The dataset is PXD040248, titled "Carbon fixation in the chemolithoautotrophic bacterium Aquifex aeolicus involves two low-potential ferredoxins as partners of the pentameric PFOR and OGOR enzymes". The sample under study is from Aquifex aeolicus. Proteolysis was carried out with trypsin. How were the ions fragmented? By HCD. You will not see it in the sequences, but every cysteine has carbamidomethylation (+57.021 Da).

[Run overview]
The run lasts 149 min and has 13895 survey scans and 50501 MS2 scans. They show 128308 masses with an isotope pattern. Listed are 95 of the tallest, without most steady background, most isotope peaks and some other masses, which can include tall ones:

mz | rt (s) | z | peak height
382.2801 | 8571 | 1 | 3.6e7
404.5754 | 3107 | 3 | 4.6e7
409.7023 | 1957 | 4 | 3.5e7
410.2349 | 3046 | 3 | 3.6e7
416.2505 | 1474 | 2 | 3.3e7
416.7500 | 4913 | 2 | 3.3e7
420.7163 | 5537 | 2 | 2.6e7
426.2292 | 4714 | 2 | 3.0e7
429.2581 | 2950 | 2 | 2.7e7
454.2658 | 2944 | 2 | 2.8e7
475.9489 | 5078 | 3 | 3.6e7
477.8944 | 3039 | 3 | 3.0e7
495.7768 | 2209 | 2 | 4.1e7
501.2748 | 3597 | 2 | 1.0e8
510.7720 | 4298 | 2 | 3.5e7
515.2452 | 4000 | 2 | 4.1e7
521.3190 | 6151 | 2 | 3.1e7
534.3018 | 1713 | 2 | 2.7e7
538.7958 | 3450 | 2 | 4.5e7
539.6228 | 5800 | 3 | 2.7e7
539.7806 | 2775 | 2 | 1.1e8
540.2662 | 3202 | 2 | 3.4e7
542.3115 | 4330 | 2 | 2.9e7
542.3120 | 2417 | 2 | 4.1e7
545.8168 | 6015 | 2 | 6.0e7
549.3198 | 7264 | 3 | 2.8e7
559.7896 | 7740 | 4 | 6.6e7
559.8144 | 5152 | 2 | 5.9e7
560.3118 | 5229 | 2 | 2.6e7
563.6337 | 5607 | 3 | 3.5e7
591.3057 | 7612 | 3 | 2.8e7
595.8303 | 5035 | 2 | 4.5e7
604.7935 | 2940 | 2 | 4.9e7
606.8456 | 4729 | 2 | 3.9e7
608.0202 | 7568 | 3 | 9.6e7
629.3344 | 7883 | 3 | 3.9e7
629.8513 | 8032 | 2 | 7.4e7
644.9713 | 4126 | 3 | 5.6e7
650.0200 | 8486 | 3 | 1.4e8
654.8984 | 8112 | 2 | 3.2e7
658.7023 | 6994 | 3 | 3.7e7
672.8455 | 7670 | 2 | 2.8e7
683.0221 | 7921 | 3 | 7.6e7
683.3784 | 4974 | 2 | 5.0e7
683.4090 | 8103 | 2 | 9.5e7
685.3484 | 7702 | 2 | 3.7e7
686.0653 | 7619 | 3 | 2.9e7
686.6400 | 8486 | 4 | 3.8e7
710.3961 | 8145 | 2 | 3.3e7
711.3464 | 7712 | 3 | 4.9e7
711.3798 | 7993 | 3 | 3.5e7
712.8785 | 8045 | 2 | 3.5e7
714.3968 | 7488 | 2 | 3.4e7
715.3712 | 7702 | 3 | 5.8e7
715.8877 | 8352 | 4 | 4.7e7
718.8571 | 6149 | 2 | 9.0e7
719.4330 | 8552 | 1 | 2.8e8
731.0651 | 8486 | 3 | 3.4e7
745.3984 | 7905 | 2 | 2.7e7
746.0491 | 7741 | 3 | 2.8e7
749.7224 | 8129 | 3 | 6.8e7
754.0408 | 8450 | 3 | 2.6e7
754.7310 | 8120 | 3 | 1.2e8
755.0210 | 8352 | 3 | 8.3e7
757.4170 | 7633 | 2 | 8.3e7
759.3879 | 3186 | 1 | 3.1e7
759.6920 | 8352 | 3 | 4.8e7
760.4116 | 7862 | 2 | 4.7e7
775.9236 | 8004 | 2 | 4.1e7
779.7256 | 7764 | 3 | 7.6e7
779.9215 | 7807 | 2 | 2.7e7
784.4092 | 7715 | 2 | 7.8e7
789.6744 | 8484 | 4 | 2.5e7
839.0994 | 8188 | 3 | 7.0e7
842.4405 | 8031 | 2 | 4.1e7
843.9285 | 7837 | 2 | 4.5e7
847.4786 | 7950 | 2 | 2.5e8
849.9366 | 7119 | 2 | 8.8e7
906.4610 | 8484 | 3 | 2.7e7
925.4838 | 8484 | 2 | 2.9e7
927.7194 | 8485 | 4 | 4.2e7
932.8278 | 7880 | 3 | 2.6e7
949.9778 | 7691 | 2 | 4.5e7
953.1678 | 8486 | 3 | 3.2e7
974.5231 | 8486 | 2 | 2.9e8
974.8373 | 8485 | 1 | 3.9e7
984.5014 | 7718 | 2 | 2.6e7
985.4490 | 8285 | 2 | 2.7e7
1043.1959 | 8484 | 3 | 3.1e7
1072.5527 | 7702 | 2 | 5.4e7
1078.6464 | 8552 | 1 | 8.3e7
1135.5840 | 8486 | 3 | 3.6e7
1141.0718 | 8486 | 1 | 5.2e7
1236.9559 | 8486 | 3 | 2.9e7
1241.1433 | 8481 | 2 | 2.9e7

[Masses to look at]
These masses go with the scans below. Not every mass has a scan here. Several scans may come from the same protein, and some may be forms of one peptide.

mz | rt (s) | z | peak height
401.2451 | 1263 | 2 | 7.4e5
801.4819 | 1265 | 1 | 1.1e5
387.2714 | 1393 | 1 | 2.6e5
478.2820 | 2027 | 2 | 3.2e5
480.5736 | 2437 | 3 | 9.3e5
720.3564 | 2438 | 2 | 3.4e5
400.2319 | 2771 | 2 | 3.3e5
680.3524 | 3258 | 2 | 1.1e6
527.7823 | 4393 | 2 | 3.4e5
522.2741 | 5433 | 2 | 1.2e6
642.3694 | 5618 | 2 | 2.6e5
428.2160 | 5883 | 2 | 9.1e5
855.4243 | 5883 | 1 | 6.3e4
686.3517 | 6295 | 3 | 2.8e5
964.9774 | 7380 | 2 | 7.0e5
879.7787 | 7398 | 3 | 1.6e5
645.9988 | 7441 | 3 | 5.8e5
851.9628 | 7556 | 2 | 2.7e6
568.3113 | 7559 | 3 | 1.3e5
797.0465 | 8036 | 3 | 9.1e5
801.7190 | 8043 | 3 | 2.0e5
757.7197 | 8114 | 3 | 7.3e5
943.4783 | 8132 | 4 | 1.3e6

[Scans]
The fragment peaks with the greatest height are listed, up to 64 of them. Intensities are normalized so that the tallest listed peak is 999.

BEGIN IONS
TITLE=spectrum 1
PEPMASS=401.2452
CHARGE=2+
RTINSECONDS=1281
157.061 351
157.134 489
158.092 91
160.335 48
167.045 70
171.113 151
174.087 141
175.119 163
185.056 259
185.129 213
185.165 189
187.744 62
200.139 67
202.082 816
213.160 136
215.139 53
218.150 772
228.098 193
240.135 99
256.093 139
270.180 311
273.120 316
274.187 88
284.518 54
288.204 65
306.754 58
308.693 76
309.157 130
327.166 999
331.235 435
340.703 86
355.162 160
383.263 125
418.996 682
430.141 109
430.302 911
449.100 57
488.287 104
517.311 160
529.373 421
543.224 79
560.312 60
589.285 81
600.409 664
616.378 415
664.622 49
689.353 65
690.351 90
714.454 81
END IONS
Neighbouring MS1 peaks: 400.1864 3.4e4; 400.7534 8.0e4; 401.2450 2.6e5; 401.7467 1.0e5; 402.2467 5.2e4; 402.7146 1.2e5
Candidate sequences:
* SNAVVIAK | very high, 99%
Source protein: Bifunctional purine biosynthesis protein PurH (purH, O67775)
Annotation: 430.302 = y4 | 202.082 = b2 | 218.150 = y2 | 600.409 = y6 | 157.134 = int(IA-CO) | 331.235 = y3 | 529.373 = y5 | 273.120 = b3 | 270.180 = int(AVV) | 185.056 = b2-NH3 | 185.129 = int(IA) | 185.165 = int(VI-CO) | 355.162 = b4-NH3 | 171.113 = int(AV) | 174.087 = a2 | 256.093 = b3-NH3 | 213.160 = int(VI) | 383.263 = int(AVVI) | 714.454 = y7 | 200.139 = y2-H2O

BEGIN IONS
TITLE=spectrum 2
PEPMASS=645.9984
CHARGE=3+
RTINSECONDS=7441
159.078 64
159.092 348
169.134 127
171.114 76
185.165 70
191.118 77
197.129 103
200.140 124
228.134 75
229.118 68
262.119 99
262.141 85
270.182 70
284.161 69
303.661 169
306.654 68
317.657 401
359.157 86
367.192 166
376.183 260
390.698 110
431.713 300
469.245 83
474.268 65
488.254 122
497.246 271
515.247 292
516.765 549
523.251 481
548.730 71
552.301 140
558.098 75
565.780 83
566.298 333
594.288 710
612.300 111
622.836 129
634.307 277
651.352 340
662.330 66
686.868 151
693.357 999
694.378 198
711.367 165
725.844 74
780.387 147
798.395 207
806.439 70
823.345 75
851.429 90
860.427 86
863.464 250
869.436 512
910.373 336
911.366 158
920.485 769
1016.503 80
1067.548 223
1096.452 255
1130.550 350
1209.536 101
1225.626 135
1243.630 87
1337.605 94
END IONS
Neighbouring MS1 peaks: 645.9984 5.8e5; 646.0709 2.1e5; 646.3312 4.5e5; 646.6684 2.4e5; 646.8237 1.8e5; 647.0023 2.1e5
Candidate sequences:
* AKEADPVSAFGGIVAFNDK | very high, 99%
Source protein: Bifunctional purine biosynthesis protein PurH (purH, O67775)
Annotation: 693.357 = y6 | 920.485 = y9 | 594.288 = y5 | 869.436 = b9 | 523.251 = y4 | 1130.550 = b12 | 515.247 = b5 | 376.183 = y3 | 863.464 = y8 | 1067.548 = y10 | 798.395 = b8 | 711.367 = b7 | 780.387 = b8-H2O | 1225.626 = y12 | 169.134 = int(PV-CO) | 200.140 = b2 | 612.300 = b6 | 390.698 = b8-H2O^2 | 197.129 = int(PV) | 262.119 = int(FN) | 851.429 = b9-H2O | 1243.630 = b13 | 359.157 = y3-NH3 | 262.141 = y2 | 565.780 = b12^2 | 1016.503 = b10 | 171.114 = int(GI) | 228.134 = int(GGI) | 270.182 = int(GIV) | 806.439 = y7 | 284.161 = int(PVS) | 306.654 = b6^2 | 159.078 = int(SA)
Likely co-fragmented peptide: REPNHVELGVLGALWSEHCSYK, 4+, precursor 646.07. Ions: 497.246 = b4 | 634.307 = b5 | 823.345 = y6 | 910.373 = y7 | 1096.452 = y8 | 1209.536 = y9

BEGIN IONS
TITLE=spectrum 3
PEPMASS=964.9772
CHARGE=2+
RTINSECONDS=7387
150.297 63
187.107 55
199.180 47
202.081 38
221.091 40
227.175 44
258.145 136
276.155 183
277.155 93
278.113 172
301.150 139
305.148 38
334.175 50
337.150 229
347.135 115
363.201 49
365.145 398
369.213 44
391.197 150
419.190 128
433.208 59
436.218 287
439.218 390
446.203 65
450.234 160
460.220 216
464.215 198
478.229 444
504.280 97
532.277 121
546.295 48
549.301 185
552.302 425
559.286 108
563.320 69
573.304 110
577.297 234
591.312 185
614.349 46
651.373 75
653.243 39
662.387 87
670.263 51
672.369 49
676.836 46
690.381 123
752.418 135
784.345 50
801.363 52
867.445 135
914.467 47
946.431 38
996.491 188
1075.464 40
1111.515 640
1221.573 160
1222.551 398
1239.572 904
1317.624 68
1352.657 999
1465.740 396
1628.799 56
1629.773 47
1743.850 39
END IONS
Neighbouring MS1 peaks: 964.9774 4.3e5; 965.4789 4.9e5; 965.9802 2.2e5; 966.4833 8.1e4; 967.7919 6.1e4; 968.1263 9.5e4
Candidate sequences:
* VSGGYLLQDEDTVLYEK | very high, 99%
Source protein: Bifunctional purine biosynthesis protein PurH (purH, O67775)
Annotation: 1352.657 = y11 | 1239.572 = y10 | 1111.515 = y9 | 552.302 = y4 | 365.145 = int(SGGY) | 1222.551 = y10-NH3 | 1465.740 = y12 | 439.218 = y3 | 436.218 = a5 | 577.297 = b6 | 464.215 = b5 | 996.491 = y8 | 549.301 = a6 | 276.155 = y2 | 278.113 = int(GGY) | 1221.573 = y10-H2O | 391.197 = int(GGYL) | 301.150 = b4 | 258.145 = y2-H2O | 867.445 = y7 | 752.418 = y6 | 690.381 = b7 | 559.286 = b6-H2O | 277.155 = int(YL) | 662.387 = a7 | 651.373 = y5 | 446.203 = b5-H2O | 1628.799 = y13 | 187.107 = b2 | 334.175 = int(GYL) | 672.369 = b7-H2O | 199.180 = int(LL-CO) | 676.836 = y11^2 | 227.175 = int(LL) | 221.091 = int(GY) | 202.081 = int(SGG)

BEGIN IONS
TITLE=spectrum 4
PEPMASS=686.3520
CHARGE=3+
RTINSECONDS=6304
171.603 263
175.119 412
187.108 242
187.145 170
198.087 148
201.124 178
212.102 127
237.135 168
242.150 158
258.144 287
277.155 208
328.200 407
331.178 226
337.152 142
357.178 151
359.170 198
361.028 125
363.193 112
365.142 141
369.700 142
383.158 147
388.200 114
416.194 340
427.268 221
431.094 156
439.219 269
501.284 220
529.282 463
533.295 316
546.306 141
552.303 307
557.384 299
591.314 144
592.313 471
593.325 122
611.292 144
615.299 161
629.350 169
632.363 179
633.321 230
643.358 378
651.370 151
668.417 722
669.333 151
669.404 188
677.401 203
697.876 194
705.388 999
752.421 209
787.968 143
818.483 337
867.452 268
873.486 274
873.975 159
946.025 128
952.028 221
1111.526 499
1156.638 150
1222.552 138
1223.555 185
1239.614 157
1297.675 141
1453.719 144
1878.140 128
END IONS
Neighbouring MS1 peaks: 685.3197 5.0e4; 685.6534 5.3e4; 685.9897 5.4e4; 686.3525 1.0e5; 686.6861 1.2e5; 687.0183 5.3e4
Relative to scan 3, the neutral mass is about 128.09 Da heavier. The peaks in common include scan 3's y3, y4, y5, y6, y7 and y9. Moved by the same mass: scan 3's b5 to 592.313 (b6 here), b6 to 705.388 (b7 here), b7 to 818.483 (b8 here).
Candidate sequences:
* KVSGGYLLQDEDTVLYEK | very high, 99%
Source protein: Bifunctional purine biosynthesis protein PurH (purH, O67775)
Annotation: 705.388 = b7 | 1111.526 = y9 | 592.313 = b6 | 818.483 = b8 | 552.303 = y4 | 258.144 = y2-H2O | 439.219 = y3 | 867.452 = y7 | 752.421 = y6 | 677.401 = a7 | 1223.555 = y10-NH3 13C | 357.178 = int(LQD) | 651.370 = y5 | 611.292 = y10-H2O^2 | 1222.552 = y10-NH3

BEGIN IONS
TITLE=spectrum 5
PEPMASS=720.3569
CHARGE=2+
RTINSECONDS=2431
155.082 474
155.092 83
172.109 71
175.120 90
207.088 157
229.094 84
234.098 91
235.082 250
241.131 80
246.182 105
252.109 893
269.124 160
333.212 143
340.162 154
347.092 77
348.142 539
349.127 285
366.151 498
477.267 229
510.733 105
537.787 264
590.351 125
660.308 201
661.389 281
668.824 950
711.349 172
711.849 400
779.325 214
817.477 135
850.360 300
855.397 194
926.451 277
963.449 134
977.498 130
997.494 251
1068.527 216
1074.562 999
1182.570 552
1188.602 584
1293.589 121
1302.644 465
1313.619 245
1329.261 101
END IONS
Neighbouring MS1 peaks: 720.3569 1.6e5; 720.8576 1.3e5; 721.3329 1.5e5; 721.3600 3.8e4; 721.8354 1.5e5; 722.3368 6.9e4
Candidate sequences:
* HNNPCGVALGSSVK | very high, 99%
Source protein: Bifunctional purine biosynthesis protein PurH (purH, O67775)
Annotation: 1074.562 = y11 | 252.109 = b2 | 1188.602 = y12 | 348.142 = b3-H2O | 366.151 = b3 | 1302.644 = y13 | 711.849 = precursor-NH3^2 | 850.360 = b8 | 349.127 = b3-NH3 | 661.389 = y7 | 537.787 = y11^2 | 235.082 = b2-NH3 | 477.267 = y5 | 779.325 = b7 | 711.349 = precursor-H2O^2 | 333.212 = y3 | 817.477 = y9 | 963.449 = b9 | 977.498 = y10 | 590.351 = y6 | 1293.589 = b13 | 246.182 = y2 | 510.733 = b10^2 | 234.098 = b2-H2O | 229.094 = int(NN)

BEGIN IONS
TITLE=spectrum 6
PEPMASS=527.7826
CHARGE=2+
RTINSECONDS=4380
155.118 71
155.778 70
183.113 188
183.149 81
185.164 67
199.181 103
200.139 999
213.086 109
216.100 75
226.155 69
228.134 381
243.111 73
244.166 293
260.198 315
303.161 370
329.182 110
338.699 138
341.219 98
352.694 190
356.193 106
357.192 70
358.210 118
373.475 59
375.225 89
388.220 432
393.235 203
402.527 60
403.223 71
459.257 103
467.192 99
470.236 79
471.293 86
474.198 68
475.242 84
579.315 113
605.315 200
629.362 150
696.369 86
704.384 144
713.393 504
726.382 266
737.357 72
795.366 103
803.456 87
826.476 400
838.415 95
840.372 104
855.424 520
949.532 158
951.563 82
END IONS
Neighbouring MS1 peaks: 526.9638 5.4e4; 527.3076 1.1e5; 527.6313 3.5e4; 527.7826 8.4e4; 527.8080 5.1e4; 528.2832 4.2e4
Candidate sequences:
* AKEFGFDLK | very high, 99%
Source protein: Bifunctional purine biosynthesis protein PurH (purH, O67775)
Annotation: 200.139 = b2 | 855.424 = y7 | 260.198 = y2 | 726.382 = y6 | 183.113 = b2-NH3 | 579.315 = y5 | 329.182 = b3 | 795.366 = b7 | 467.192 = int(FGFD) | 375.225 = y3
Likely co-fragmented peptide: NLINQLNPK, 2+, precursor 527.31. Ions: 228.134 = b2 | 244.166 = y2 | 341.219 = b3 | 358.210 = y3 | 471.293 = y4 | 713.393 = y6 | 826.476 = y7

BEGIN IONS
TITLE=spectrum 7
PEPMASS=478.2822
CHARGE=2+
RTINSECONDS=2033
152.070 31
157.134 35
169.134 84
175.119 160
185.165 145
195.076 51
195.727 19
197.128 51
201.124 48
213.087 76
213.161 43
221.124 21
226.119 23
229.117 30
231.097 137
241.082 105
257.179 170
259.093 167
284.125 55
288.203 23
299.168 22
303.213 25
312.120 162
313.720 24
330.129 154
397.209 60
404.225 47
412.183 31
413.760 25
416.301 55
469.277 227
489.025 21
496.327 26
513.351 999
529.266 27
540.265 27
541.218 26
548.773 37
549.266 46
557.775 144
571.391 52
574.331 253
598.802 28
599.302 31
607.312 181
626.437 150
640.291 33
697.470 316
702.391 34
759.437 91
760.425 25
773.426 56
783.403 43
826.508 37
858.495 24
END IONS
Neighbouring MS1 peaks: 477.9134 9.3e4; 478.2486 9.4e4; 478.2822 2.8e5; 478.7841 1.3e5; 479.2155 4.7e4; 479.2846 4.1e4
Candidate sequences:
* EEALPLKR | very high, 99%
Source protein: Bifunctional purine biosynthesis protein PurH (purH, O67775)
Annotation: 513.351 = y4 | 697.470 = y6 | 469.277 = precursor-H2O^2 | 257.179 = y4^2 | 259.093 = b2 | 312.120 = b3-H2O | 175.119 = y1 | 330.129 = b3 | 626.437 = y5 | 231.097 = a2 | 241.082 = b2-H2O | 416.301 = y3 | 826.508 = y7 | 540.265 = b5 | 496.327 = y4-NH3 | 413.760 = y7^2 | 303.213 = y2 | 313.720 = y5^2

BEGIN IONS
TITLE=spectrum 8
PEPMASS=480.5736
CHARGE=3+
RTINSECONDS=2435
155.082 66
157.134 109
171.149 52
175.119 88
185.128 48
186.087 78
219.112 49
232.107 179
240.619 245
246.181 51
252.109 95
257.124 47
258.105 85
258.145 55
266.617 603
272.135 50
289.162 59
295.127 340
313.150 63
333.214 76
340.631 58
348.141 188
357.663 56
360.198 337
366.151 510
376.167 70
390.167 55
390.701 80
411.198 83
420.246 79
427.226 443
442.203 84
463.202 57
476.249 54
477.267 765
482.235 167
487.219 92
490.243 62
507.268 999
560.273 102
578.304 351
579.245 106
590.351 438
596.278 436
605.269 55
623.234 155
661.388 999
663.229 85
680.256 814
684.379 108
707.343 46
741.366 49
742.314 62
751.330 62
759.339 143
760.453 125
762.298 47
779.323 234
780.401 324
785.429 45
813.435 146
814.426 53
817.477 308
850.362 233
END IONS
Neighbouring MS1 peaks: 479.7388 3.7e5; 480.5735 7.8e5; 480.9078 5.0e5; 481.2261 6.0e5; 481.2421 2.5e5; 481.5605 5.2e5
Same neutral mass as scan 5, in a different charge state and at about the same time. Recurring here: scan 5's b7, b8, y2, y3, y5, y6, y7 and y9.
Candidate sequences:
* HNNPCGVALGSSVK | very high, 99%
Source protein: Bifunctional purine biosynthesis protein PurH (purH, O67775)
Annotation: 661.388 = y7 | 680.256 = b6 | 477.267 = y5 | 366.151 = b3 | 590.351 = y6 | 817.477 = y9 | 779.323 = b7 | 850.362 = b8 | 348.141 = b3-H2O | 232.107 = b4^2 | 623.234 = b5 | 760.453 = y8 | 157.134 = int(AL-CO) | 252.109 = b2 | 663.229 = b6-NH3 | 420.246 = y4 | 333.214 = y3 | 751.330 = a7 | 340.631 = b6^2 | 463.202 = b4 | 390.167 = b7^2 | 258.145 = int(LGS) | 246.181 = y2 | 185.128 = int(AL) | 762.298 = b7-NH3

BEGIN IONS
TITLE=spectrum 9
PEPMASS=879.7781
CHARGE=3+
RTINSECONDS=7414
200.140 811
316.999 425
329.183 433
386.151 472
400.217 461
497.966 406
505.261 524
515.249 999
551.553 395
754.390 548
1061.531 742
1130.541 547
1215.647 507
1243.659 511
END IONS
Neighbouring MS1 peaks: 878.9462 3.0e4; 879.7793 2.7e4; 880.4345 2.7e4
Candidate sequences:
* AKEADPVSAFGGIVAFNDKVDGETAK at M+1 | low, 60%
Source protein: Bifunctional purine biosynthesis protein PurH (purH, O67775), if the peptide is right
Annotation: 515.249 = b5 | 200.140 = b2 | 1061.531 = y21^2 | 1130.541 = b12 | 505.261 = y5 | 400.217 = b4 | 329.183 = b3

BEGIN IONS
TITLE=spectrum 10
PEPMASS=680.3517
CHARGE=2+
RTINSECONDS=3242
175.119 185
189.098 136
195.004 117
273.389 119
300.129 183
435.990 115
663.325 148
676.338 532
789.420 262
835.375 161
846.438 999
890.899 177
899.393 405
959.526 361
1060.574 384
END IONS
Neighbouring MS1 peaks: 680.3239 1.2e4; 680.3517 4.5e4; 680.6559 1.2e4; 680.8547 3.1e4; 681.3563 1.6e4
Candidate sequences:
* NGQTLGIGSGNVSR | high, 90%
Source protein: Bifunctional purine biosynthesis protein PurH (purH, O67775)
Annotation: 846.438 = y9 | 676.338 = y7 | 1060.574 = y11 | 959.526 = y10 | 789.420 = y8 | 175.119 = y1 | 300.129 = b3

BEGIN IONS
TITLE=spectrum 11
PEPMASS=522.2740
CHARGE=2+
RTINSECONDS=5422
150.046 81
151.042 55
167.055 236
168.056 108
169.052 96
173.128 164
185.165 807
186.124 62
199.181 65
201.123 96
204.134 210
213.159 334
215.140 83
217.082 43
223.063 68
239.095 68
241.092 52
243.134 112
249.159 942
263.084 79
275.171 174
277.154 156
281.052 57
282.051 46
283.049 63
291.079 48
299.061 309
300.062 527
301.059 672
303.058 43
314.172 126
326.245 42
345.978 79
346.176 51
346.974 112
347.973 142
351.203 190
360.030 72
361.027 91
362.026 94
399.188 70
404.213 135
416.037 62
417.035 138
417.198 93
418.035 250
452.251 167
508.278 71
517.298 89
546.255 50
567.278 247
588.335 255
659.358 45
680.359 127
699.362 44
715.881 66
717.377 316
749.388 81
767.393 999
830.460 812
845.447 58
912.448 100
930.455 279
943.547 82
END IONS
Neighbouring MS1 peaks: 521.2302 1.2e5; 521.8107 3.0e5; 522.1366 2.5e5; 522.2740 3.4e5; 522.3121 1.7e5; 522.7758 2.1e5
Candidate sequences:
* LYSIDTFGK | very high, 99%
Source protein: Bifunctional purine biosynthesis protein PurH (purH, O67775)
Annotation: 767.393 = y7 | 249.159 = a2 | 930.455 = y8 | 567.278 = y5 | 204.134 = y2 | 351.203 = y3 | 452.251 = y4 | 277.154 = b2 | 680.359 = y6 | 912.448 = y8-H2O | 417.198 = int(SIDT) | 749.388 = y7-H2O | 186.124 = y2-H2O | 346.176 = b3-H2O

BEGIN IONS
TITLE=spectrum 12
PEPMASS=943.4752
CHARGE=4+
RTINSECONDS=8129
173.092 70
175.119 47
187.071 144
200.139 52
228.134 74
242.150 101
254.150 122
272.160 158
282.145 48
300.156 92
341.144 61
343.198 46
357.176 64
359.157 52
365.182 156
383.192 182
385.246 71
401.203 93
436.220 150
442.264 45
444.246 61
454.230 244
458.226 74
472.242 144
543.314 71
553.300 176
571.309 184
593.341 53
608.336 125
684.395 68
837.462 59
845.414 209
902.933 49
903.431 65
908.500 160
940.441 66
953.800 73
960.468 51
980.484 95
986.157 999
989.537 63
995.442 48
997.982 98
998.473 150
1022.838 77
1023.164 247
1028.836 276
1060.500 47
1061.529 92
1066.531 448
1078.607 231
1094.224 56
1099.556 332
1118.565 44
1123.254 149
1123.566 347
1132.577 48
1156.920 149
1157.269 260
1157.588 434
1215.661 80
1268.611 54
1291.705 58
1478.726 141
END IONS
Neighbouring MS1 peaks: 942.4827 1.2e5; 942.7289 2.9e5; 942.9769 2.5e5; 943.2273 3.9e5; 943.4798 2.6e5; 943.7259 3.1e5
Candidate sequences:
* EGITAVIQPGGSIRDQEVIDACNEHGIAMIFTGLR at M+3 | low, 50%
* EGITAVIQ(deam)PGGSIRDQEVIDACNEHGIAMIFTGLR at M+2 | very low, 35%
The extra dalton could be deamidation or an isotope peak.
Source protein: Bifunctional purine biosynthesis protein PurH (purH, O67775)
Annotation (top candidate): 986.157 = y27^3 | 1066.531 = y29^3 | 1099.556 = y30^3 | 1028.836 = y28^3 | 454.230 = b5-H2O | 1078.607 = y10 | 845.414 = y15^2 | 571.309 = b6 | 383.192 = b4-H2O | 553.300 = b6-H2O | 908.500 = y8 | 272.160 = a3 | 1156.920 = y32^3 | 472.242 = b5 | 187.071 = b2 | 1478.726 = y27^2 | 608.336 = y11^2 | 242.150 = int(IQ) | 401.203 = b4 | 300.156 = b3 | 1215.661 = y11 | 953.800 = y26^3 | 385.246 = int(ITAV) | 543.314 = a6 | 173.092 = int(TA) | 684.395 = b7 | 903.431 = y16^2 13C | 357.176 = int(QEV) | 444.246 = a5 | 837.462 = y7 | 1268.611 = b24-NH3^2 | 593.341 = y5 | 902.933 = y16^2 | 282.145 = b3-H2O | 175.119 = y1 | 343.198 = int(GITA)

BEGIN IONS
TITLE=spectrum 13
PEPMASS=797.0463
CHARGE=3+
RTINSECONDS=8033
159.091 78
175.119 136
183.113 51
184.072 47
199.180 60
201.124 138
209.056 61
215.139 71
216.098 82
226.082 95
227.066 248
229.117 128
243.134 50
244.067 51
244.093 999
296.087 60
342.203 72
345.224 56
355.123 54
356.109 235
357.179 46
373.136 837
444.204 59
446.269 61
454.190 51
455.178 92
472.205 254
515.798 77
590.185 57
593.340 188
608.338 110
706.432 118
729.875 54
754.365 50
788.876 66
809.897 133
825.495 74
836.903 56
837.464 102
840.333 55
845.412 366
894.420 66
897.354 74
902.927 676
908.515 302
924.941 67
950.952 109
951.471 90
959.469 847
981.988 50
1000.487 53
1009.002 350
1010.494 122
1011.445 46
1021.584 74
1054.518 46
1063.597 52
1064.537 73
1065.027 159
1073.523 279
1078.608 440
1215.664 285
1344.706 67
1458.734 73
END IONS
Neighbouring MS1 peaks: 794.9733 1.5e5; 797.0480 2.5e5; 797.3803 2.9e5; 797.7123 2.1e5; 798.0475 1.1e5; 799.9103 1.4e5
Candidate sequences:
* DQEVIDACNEHGIAMIFTGLR | very high, 99%
Source protein: Bifunctional purine biosynthesis protein PurH (purH, O67775)
Annotation: 244.093 = b2 | 959.469 = y17^2 | 373.136 = b3 | 902.927 = y16^2 | 1078.608 = y10 | 845.412 = y15^2 | 1009.002 = y18^2 | 1215.664 = y11 | 1073.523 = y19^2 | 472.205 = b4 | 227.066 = b2-NH3 | 356.109 = b3-NH3 | 593.340 = y5 | 201.124 = int(EV-CO) | 175.119 = y1 | 809.897 = y14^2 | 229.117 = int(EV) | 608.338 = y11^2 | 950.952 = y17-NH3^2 | 837.464 = y7 | 226.082 = b2-H2O | 455.178 = b4-NH3 | 216.098 = a2 | 1021.584 = y9 | 342.203 = int(EVI) | 1344.706 = y12 | 894.420 = y16-NH3^2 | 446.269 = y4 | 836.903 = y15-NH3^2 | 345.224 = y3 | 355.123 = b3-H2O | 729.875 = y13^2 | 1000.487 = y18-NH3^2 | 454.190 = b4-H2O | 357.179 = int(QEV)

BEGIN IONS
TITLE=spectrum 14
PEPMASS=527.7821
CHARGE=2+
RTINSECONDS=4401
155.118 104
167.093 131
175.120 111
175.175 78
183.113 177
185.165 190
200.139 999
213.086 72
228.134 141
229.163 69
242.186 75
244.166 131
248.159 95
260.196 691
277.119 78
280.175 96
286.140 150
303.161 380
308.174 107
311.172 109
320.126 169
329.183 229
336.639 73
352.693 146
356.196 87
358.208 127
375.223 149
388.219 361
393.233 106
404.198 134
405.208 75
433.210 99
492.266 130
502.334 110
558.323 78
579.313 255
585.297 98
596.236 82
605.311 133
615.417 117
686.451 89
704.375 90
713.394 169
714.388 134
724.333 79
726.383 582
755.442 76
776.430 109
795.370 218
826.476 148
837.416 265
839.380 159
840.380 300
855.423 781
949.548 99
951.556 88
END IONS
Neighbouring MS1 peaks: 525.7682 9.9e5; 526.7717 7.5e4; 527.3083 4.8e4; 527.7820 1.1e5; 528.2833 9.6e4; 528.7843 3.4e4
Same precursor as scan 6 and at about the same time. Shared peaks include scan 6's b2, b3, b7, y2, y3, y5, y6 and y7.
Candidate sequences:
* AKEFGFDLK | very high, 99%
Source protein: Bifunctional purine biosynthesis protein PurH (purH, O67775)
Annotation: 200.139 = b2 | 855.423 = y7 | 260.196 = y2 | 726.383 = y6 | 837.416 = y7-H2O | 579.313 = y5 | 329.183 = b3 | 795.370 = b7 | 183.113 = b2-NH3 | 320.126 = int(GFD) | 375.223 = y3 | 492.266 = y8^2 | 311.172 = b3-H2O | 433.210 = int(GFDL) | 277.119 = int(EF) | 242.186 = y2-H2O

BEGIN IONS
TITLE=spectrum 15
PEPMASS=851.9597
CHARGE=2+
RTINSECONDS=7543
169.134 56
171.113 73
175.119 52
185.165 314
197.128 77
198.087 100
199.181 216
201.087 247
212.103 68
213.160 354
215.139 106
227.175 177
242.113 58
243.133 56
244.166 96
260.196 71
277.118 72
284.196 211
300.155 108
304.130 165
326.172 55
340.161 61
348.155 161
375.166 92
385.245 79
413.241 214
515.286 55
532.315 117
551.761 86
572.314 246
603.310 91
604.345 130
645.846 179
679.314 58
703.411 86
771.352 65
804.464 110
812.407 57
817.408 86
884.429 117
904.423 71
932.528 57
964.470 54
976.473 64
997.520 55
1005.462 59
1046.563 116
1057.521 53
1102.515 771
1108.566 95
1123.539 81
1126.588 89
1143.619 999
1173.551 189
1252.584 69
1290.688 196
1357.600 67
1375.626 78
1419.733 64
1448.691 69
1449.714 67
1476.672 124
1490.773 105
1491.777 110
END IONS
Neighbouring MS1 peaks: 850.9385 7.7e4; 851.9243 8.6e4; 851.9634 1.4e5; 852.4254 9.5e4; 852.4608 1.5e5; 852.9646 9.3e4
Candidate sequences:
* LVAEFPNQTVCAIIK | very high, 99%
Source protein: Bifunctional purine biosynthesis protein PurH (purH, O67775)
Annotation: 1143.619 = y10 | 213.160 = b2 | 185.165 = a2 | 201.087 = int(AE) | 572.314 = y10^2 | 199.181 = int(II-CO) | 413.241 = b4 | 284.196 = b3 | 1290.688 = y11 | 645.846 = y11^2 | 227.175 = int(II) | 348.155 = int(AEF) | 604.345 = y5 | 1046.563 = y9 | 804.464 = y7 | 1491.777 = y13 13C | 300.155 = int(VAE) | 1490.773 = y13 | 1126.588 = y10-NH3 | 703.411 = y6 | 385.245 = a4 | 171.113 = int(VA) | 277.118 = int(EF) | 260.196 = y2 | 212.103 = int(PN) | 1419.733 = y12 | 340.161 = int(PNQ) | 932.528 = y8

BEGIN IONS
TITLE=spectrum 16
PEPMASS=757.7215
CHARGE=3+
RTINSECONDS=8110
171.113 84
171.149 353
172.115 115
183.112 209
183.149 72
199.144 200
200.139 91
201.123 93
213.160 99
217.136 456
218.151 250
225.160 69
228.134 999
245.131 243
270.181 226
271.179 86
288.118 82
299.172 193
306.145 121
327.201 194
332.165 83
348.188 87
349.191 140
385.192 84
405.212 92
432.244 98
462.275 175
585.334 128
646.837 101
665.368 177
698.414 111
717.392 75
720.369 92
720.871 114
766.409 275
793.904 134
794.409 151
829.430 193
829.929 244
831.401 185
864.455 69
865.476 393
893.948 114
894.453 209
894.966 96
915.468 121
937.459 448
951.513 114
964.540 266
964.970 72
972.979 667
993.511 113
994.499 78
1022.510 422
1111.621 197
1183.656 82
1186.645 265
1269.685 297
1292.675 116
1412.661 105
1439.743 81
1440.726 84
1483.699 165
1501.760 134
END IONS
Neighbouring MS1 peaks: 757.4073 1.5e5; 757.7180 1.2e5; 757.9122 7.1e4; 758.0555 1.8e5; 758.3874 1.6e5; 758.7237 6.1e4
Candidate sequences:
* GAVVASEAFFPFRDSIDIMAK | very high, 99%
Source protein: Bifunctional purine biosynthesis protein PurH (purH, O67775)
Annotation: 228.134 = b3 | 972.979 = y17^2 | 937.459 = y16^2 | 1022.510 = y18^2 | 218.151 = y2 | 829.929 = y14^2 13C | 894.453 = y15^2 13C | 327.201 = b4 | 829.430 = y14^2 | 462.275 = y4 | 794.409 = y13^2 13C | 349.191 = y3 | 793.904 = y13^2 | 1292.675 = y11 | 893.948 = y15^2 | 720.871 = y12^2 13C | 646.837 = y11^2 | 201.123 = y2-NH3 | 720.369 = y12^2 | 200.139 = a3 | 332.165 = y3-NH3 | 288.118 = int(ASE) | 1439.743 = y12
Likely co-fragmented peptide: VGIVLGTKPSNPLEFWVGVEK, 3+, precursor 757.10. Ions: 270.181 = b3 | 432.244 = y4 | 717.392 = y6 | 864.455 = y7 | 1501.760 = y13

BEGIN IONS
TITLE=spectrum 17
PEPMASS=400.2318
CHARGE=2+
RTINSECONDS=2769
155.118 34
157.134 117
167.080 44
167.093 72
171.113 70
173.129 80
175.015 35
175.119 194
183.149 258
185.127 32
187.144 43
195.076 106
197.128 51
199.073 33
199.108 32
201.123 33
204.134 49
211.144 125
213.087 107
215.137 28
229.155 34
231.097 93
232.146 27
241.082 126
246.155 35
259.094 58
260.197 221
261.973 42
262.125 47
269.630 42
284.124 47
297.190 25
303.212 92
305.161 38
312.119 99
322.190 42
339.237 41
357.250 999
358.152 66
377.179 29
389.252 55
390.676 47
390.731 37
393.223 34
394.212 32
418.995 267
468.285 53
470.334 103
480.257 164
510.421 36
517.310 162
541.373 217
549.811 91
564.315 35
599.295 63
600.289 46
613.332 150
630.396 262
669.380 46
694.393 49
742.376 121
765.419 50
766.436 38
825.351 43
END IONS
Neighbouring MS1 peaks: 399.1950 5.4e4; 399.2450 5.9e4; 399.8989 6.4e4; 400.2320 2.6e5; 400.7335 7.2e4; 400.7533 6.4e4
Compared with scan 7, this peptide measures about 156.10 Da lighter. Shared peaks include scan 7's b2. Shifted by that mass: that scan's y3 to 260.197 (y2 here), y4 to 357.250 (y3 here), y5 to 470.334 (y4 here), y6 to 541.373 (y5 here).
Candidate sequences:
* EEALPLK | high, 95%
Source protein: Bifunctional purine biosynthesis protein PurH (purH, O67775)
Annotation: 357.250 = y3 | 260.197 = y2 | 541.373 = y5 | 241.082 = b2-H2O | 470.334 = y4 | 312.119 = b3-H2O | 231.097 = a2 | 259.094 = b2 | 339.237 = y3-H2O

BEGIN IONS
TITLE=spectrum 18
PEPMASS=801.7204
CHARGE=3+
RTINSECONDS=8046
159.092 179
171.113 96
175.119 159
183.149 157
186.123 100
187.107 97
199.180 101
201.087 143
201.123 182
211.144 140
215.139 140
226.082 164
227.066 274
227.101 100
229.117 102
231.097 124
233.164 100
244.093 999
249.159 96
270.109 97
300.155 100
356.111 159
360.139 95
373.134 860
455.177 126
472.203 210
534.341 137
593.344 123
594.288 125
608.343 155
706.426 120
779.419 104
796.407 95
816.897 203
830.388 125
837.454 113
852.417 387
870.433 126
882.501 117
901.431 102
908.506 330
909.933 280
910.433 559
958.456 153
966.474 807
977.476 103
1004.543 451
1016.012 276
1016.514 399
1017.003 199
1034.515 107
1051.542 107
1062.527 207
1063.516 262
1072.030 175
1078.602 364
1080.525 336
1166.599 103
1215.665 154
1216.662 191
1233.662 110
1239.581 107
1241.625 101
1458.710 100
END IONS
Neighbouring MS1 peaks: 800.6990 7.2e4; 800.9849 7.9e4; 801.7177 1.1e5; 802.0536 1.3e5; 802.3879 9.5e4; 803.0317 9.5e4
Relative to scan 13, the neutral mass is about 14.02 Da heavier. Shared peaks include that scan's b3, b4, y1, y5, y7, y10, y11 and y11^2. Shifted by that mass, divided by the ion's charge: scan 13's y14^2 to 816.897, y15^2 to 852.417, y16^2 to 909.933, y17^2 to 966.474, y18^2 to 1016.012.
Candidate sequences:
* DQEVIDACNE(me)HGIAMIFTGLR | high, 85%
Source protein: Bifunctional purine biosynthesis protein PurH (purH, O67775)
Annotation: 244.093 = b2 | 373.134 = b3 | 966.474 = y17^2 | 910.433 = y16^2 13C | 1004.543 = y9-NH3 | 1016.514 = y18^2 13C | 852.417 = y15^2 | 1078.602 = y10 | 1080.525 = y19^2 | 908.506 = y8 | 909.933 = y16^2 | 1016.012 = y18^2 | 227.066 = b2-NH3 | 472.203 = b4 | 816.897 = y14^2 | 1216.662 = y11 13C | 201.123 = int(EV-CO) | 1072.030 = y19-NH3^2 | 226.082 = b2-H2O | 356.111 = b3-NH3 | 175.119 = y1 | 608.343 = y11^2 | 1215.665 = y11 | 455.177 = b4-NH3 | 593.344 = y5 | 706.426 = y6 | 837.454 = y7 | 901.431 = y16-NH3^2 | 229.117 = int(EV) | 300.155 = int(IDA) | 171.113 = int(GI)

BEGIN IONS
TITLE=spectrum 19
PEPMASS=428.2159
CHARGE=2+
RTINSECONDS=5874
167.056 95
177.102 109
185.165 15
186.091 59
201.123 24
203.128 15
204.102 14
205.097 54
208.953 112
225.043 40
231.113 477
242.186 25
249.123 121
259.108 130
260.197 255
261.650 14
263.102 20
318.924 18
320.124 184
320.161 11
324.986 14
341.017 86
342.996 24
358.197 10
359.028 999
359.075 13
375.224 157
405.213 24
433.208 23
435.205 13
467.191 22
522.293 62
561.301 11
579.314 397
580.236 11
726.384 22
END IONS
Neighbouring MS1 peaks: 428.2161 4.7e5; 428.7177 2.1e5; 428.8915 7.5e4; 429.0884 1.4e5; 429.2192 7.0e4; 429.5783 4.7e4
Relative to scan 14, this peptide measures about 199.13 Da lighter. The peaks in common include that scan's y2, y3, y5 and y6.
Candidate sequences:
* EFGFDLK | very high, 99%
Source protein: Bifunctional purine biosynthesis protein PurH (purH, O67775)
Annotation: 579.314 = y5 | 260.197 = y2 | 320.124 = int(GFD) | 375.224 = y3 | 259.108 = b2-H2O | 249.123 = a2 | 522.293 = y4 | 242.186 = y2-H2O | 433.208 = int(GFDL) | 726.384 = y6 | 467.191 = int(FGFD) | 261.650 = y4^2 | 561.301 = y5-H2O | 358.197 = y3-NH3

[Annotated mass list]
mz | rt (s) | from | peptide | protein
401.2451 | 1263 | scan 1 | SNAVVIAK | purH
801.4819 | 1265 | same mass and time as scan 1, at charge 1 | SNAVVIAK | purH
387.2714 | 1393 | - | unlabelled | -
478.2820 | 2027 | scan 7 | EEALPLKR | purH
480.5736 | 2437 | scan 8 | HNNPCGVALGSSVK | purH
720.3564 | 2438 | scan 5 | HNNPCGVALGSSVK | purH
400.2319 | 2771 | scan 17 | EEALPLK | purH
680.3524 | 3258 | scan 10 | NGQTLGIGSGNVSR | purH
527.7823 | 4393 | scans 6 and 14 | AKEFGFDLK | purH
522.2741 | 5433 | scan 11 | LYSIDTFGK | purH
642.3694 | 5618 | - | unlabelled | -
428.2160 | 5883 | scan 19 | EFGFDLK | purH
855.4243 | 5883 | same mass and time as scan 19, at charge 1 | EFGFDLK | purH
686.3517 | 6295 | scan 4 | KVSGGYLLQDEDTVLYEK | purH
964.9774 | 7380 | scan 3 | VSGGYLLQDEDTVLYEK | purH
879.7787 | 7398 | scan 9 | AKEADPVSAFGGIVAFNDKVDGETAK at M+1 (uncertain) | purH, if the peptide is right
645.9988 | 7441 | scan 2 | AKEADPVSAFGGIVAFNDK | purH
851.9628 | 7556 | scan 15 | LVAEFPNQTVCAIIK | purH
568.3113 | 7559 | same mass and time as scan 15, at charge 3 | LVAEFPNQTVCAIIK | purH
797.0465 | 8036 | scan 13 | DQEVIDACNEHGIAMIFTGLR | purH
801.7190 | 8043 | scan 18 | DQEVIDACNE(me)HGIAMIFTGLR | purH
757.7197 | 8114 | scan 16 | GAVVASEAFFPFRDSIDIMAK | purH
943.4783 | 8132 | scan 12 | EGITAVIQPGGSIRDQEVIDACNEHGIAMIFTGLR at M+3 (uncertain) | purH

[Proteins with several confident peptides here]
- Scans 1, 2, 3, 4, 5, 6, 7, 8, 10, 11, 12, 13, 14, 15, 16, 17, 18 and 19: 15 peptides of Bifunctional purine biosynthesis protein PurH (purH, O67775). These scans cover residues 189-205, 256-284, 290-308, 360-377, 406-427 and 438-502 of its 506 residues. Scan 9 may belong here too.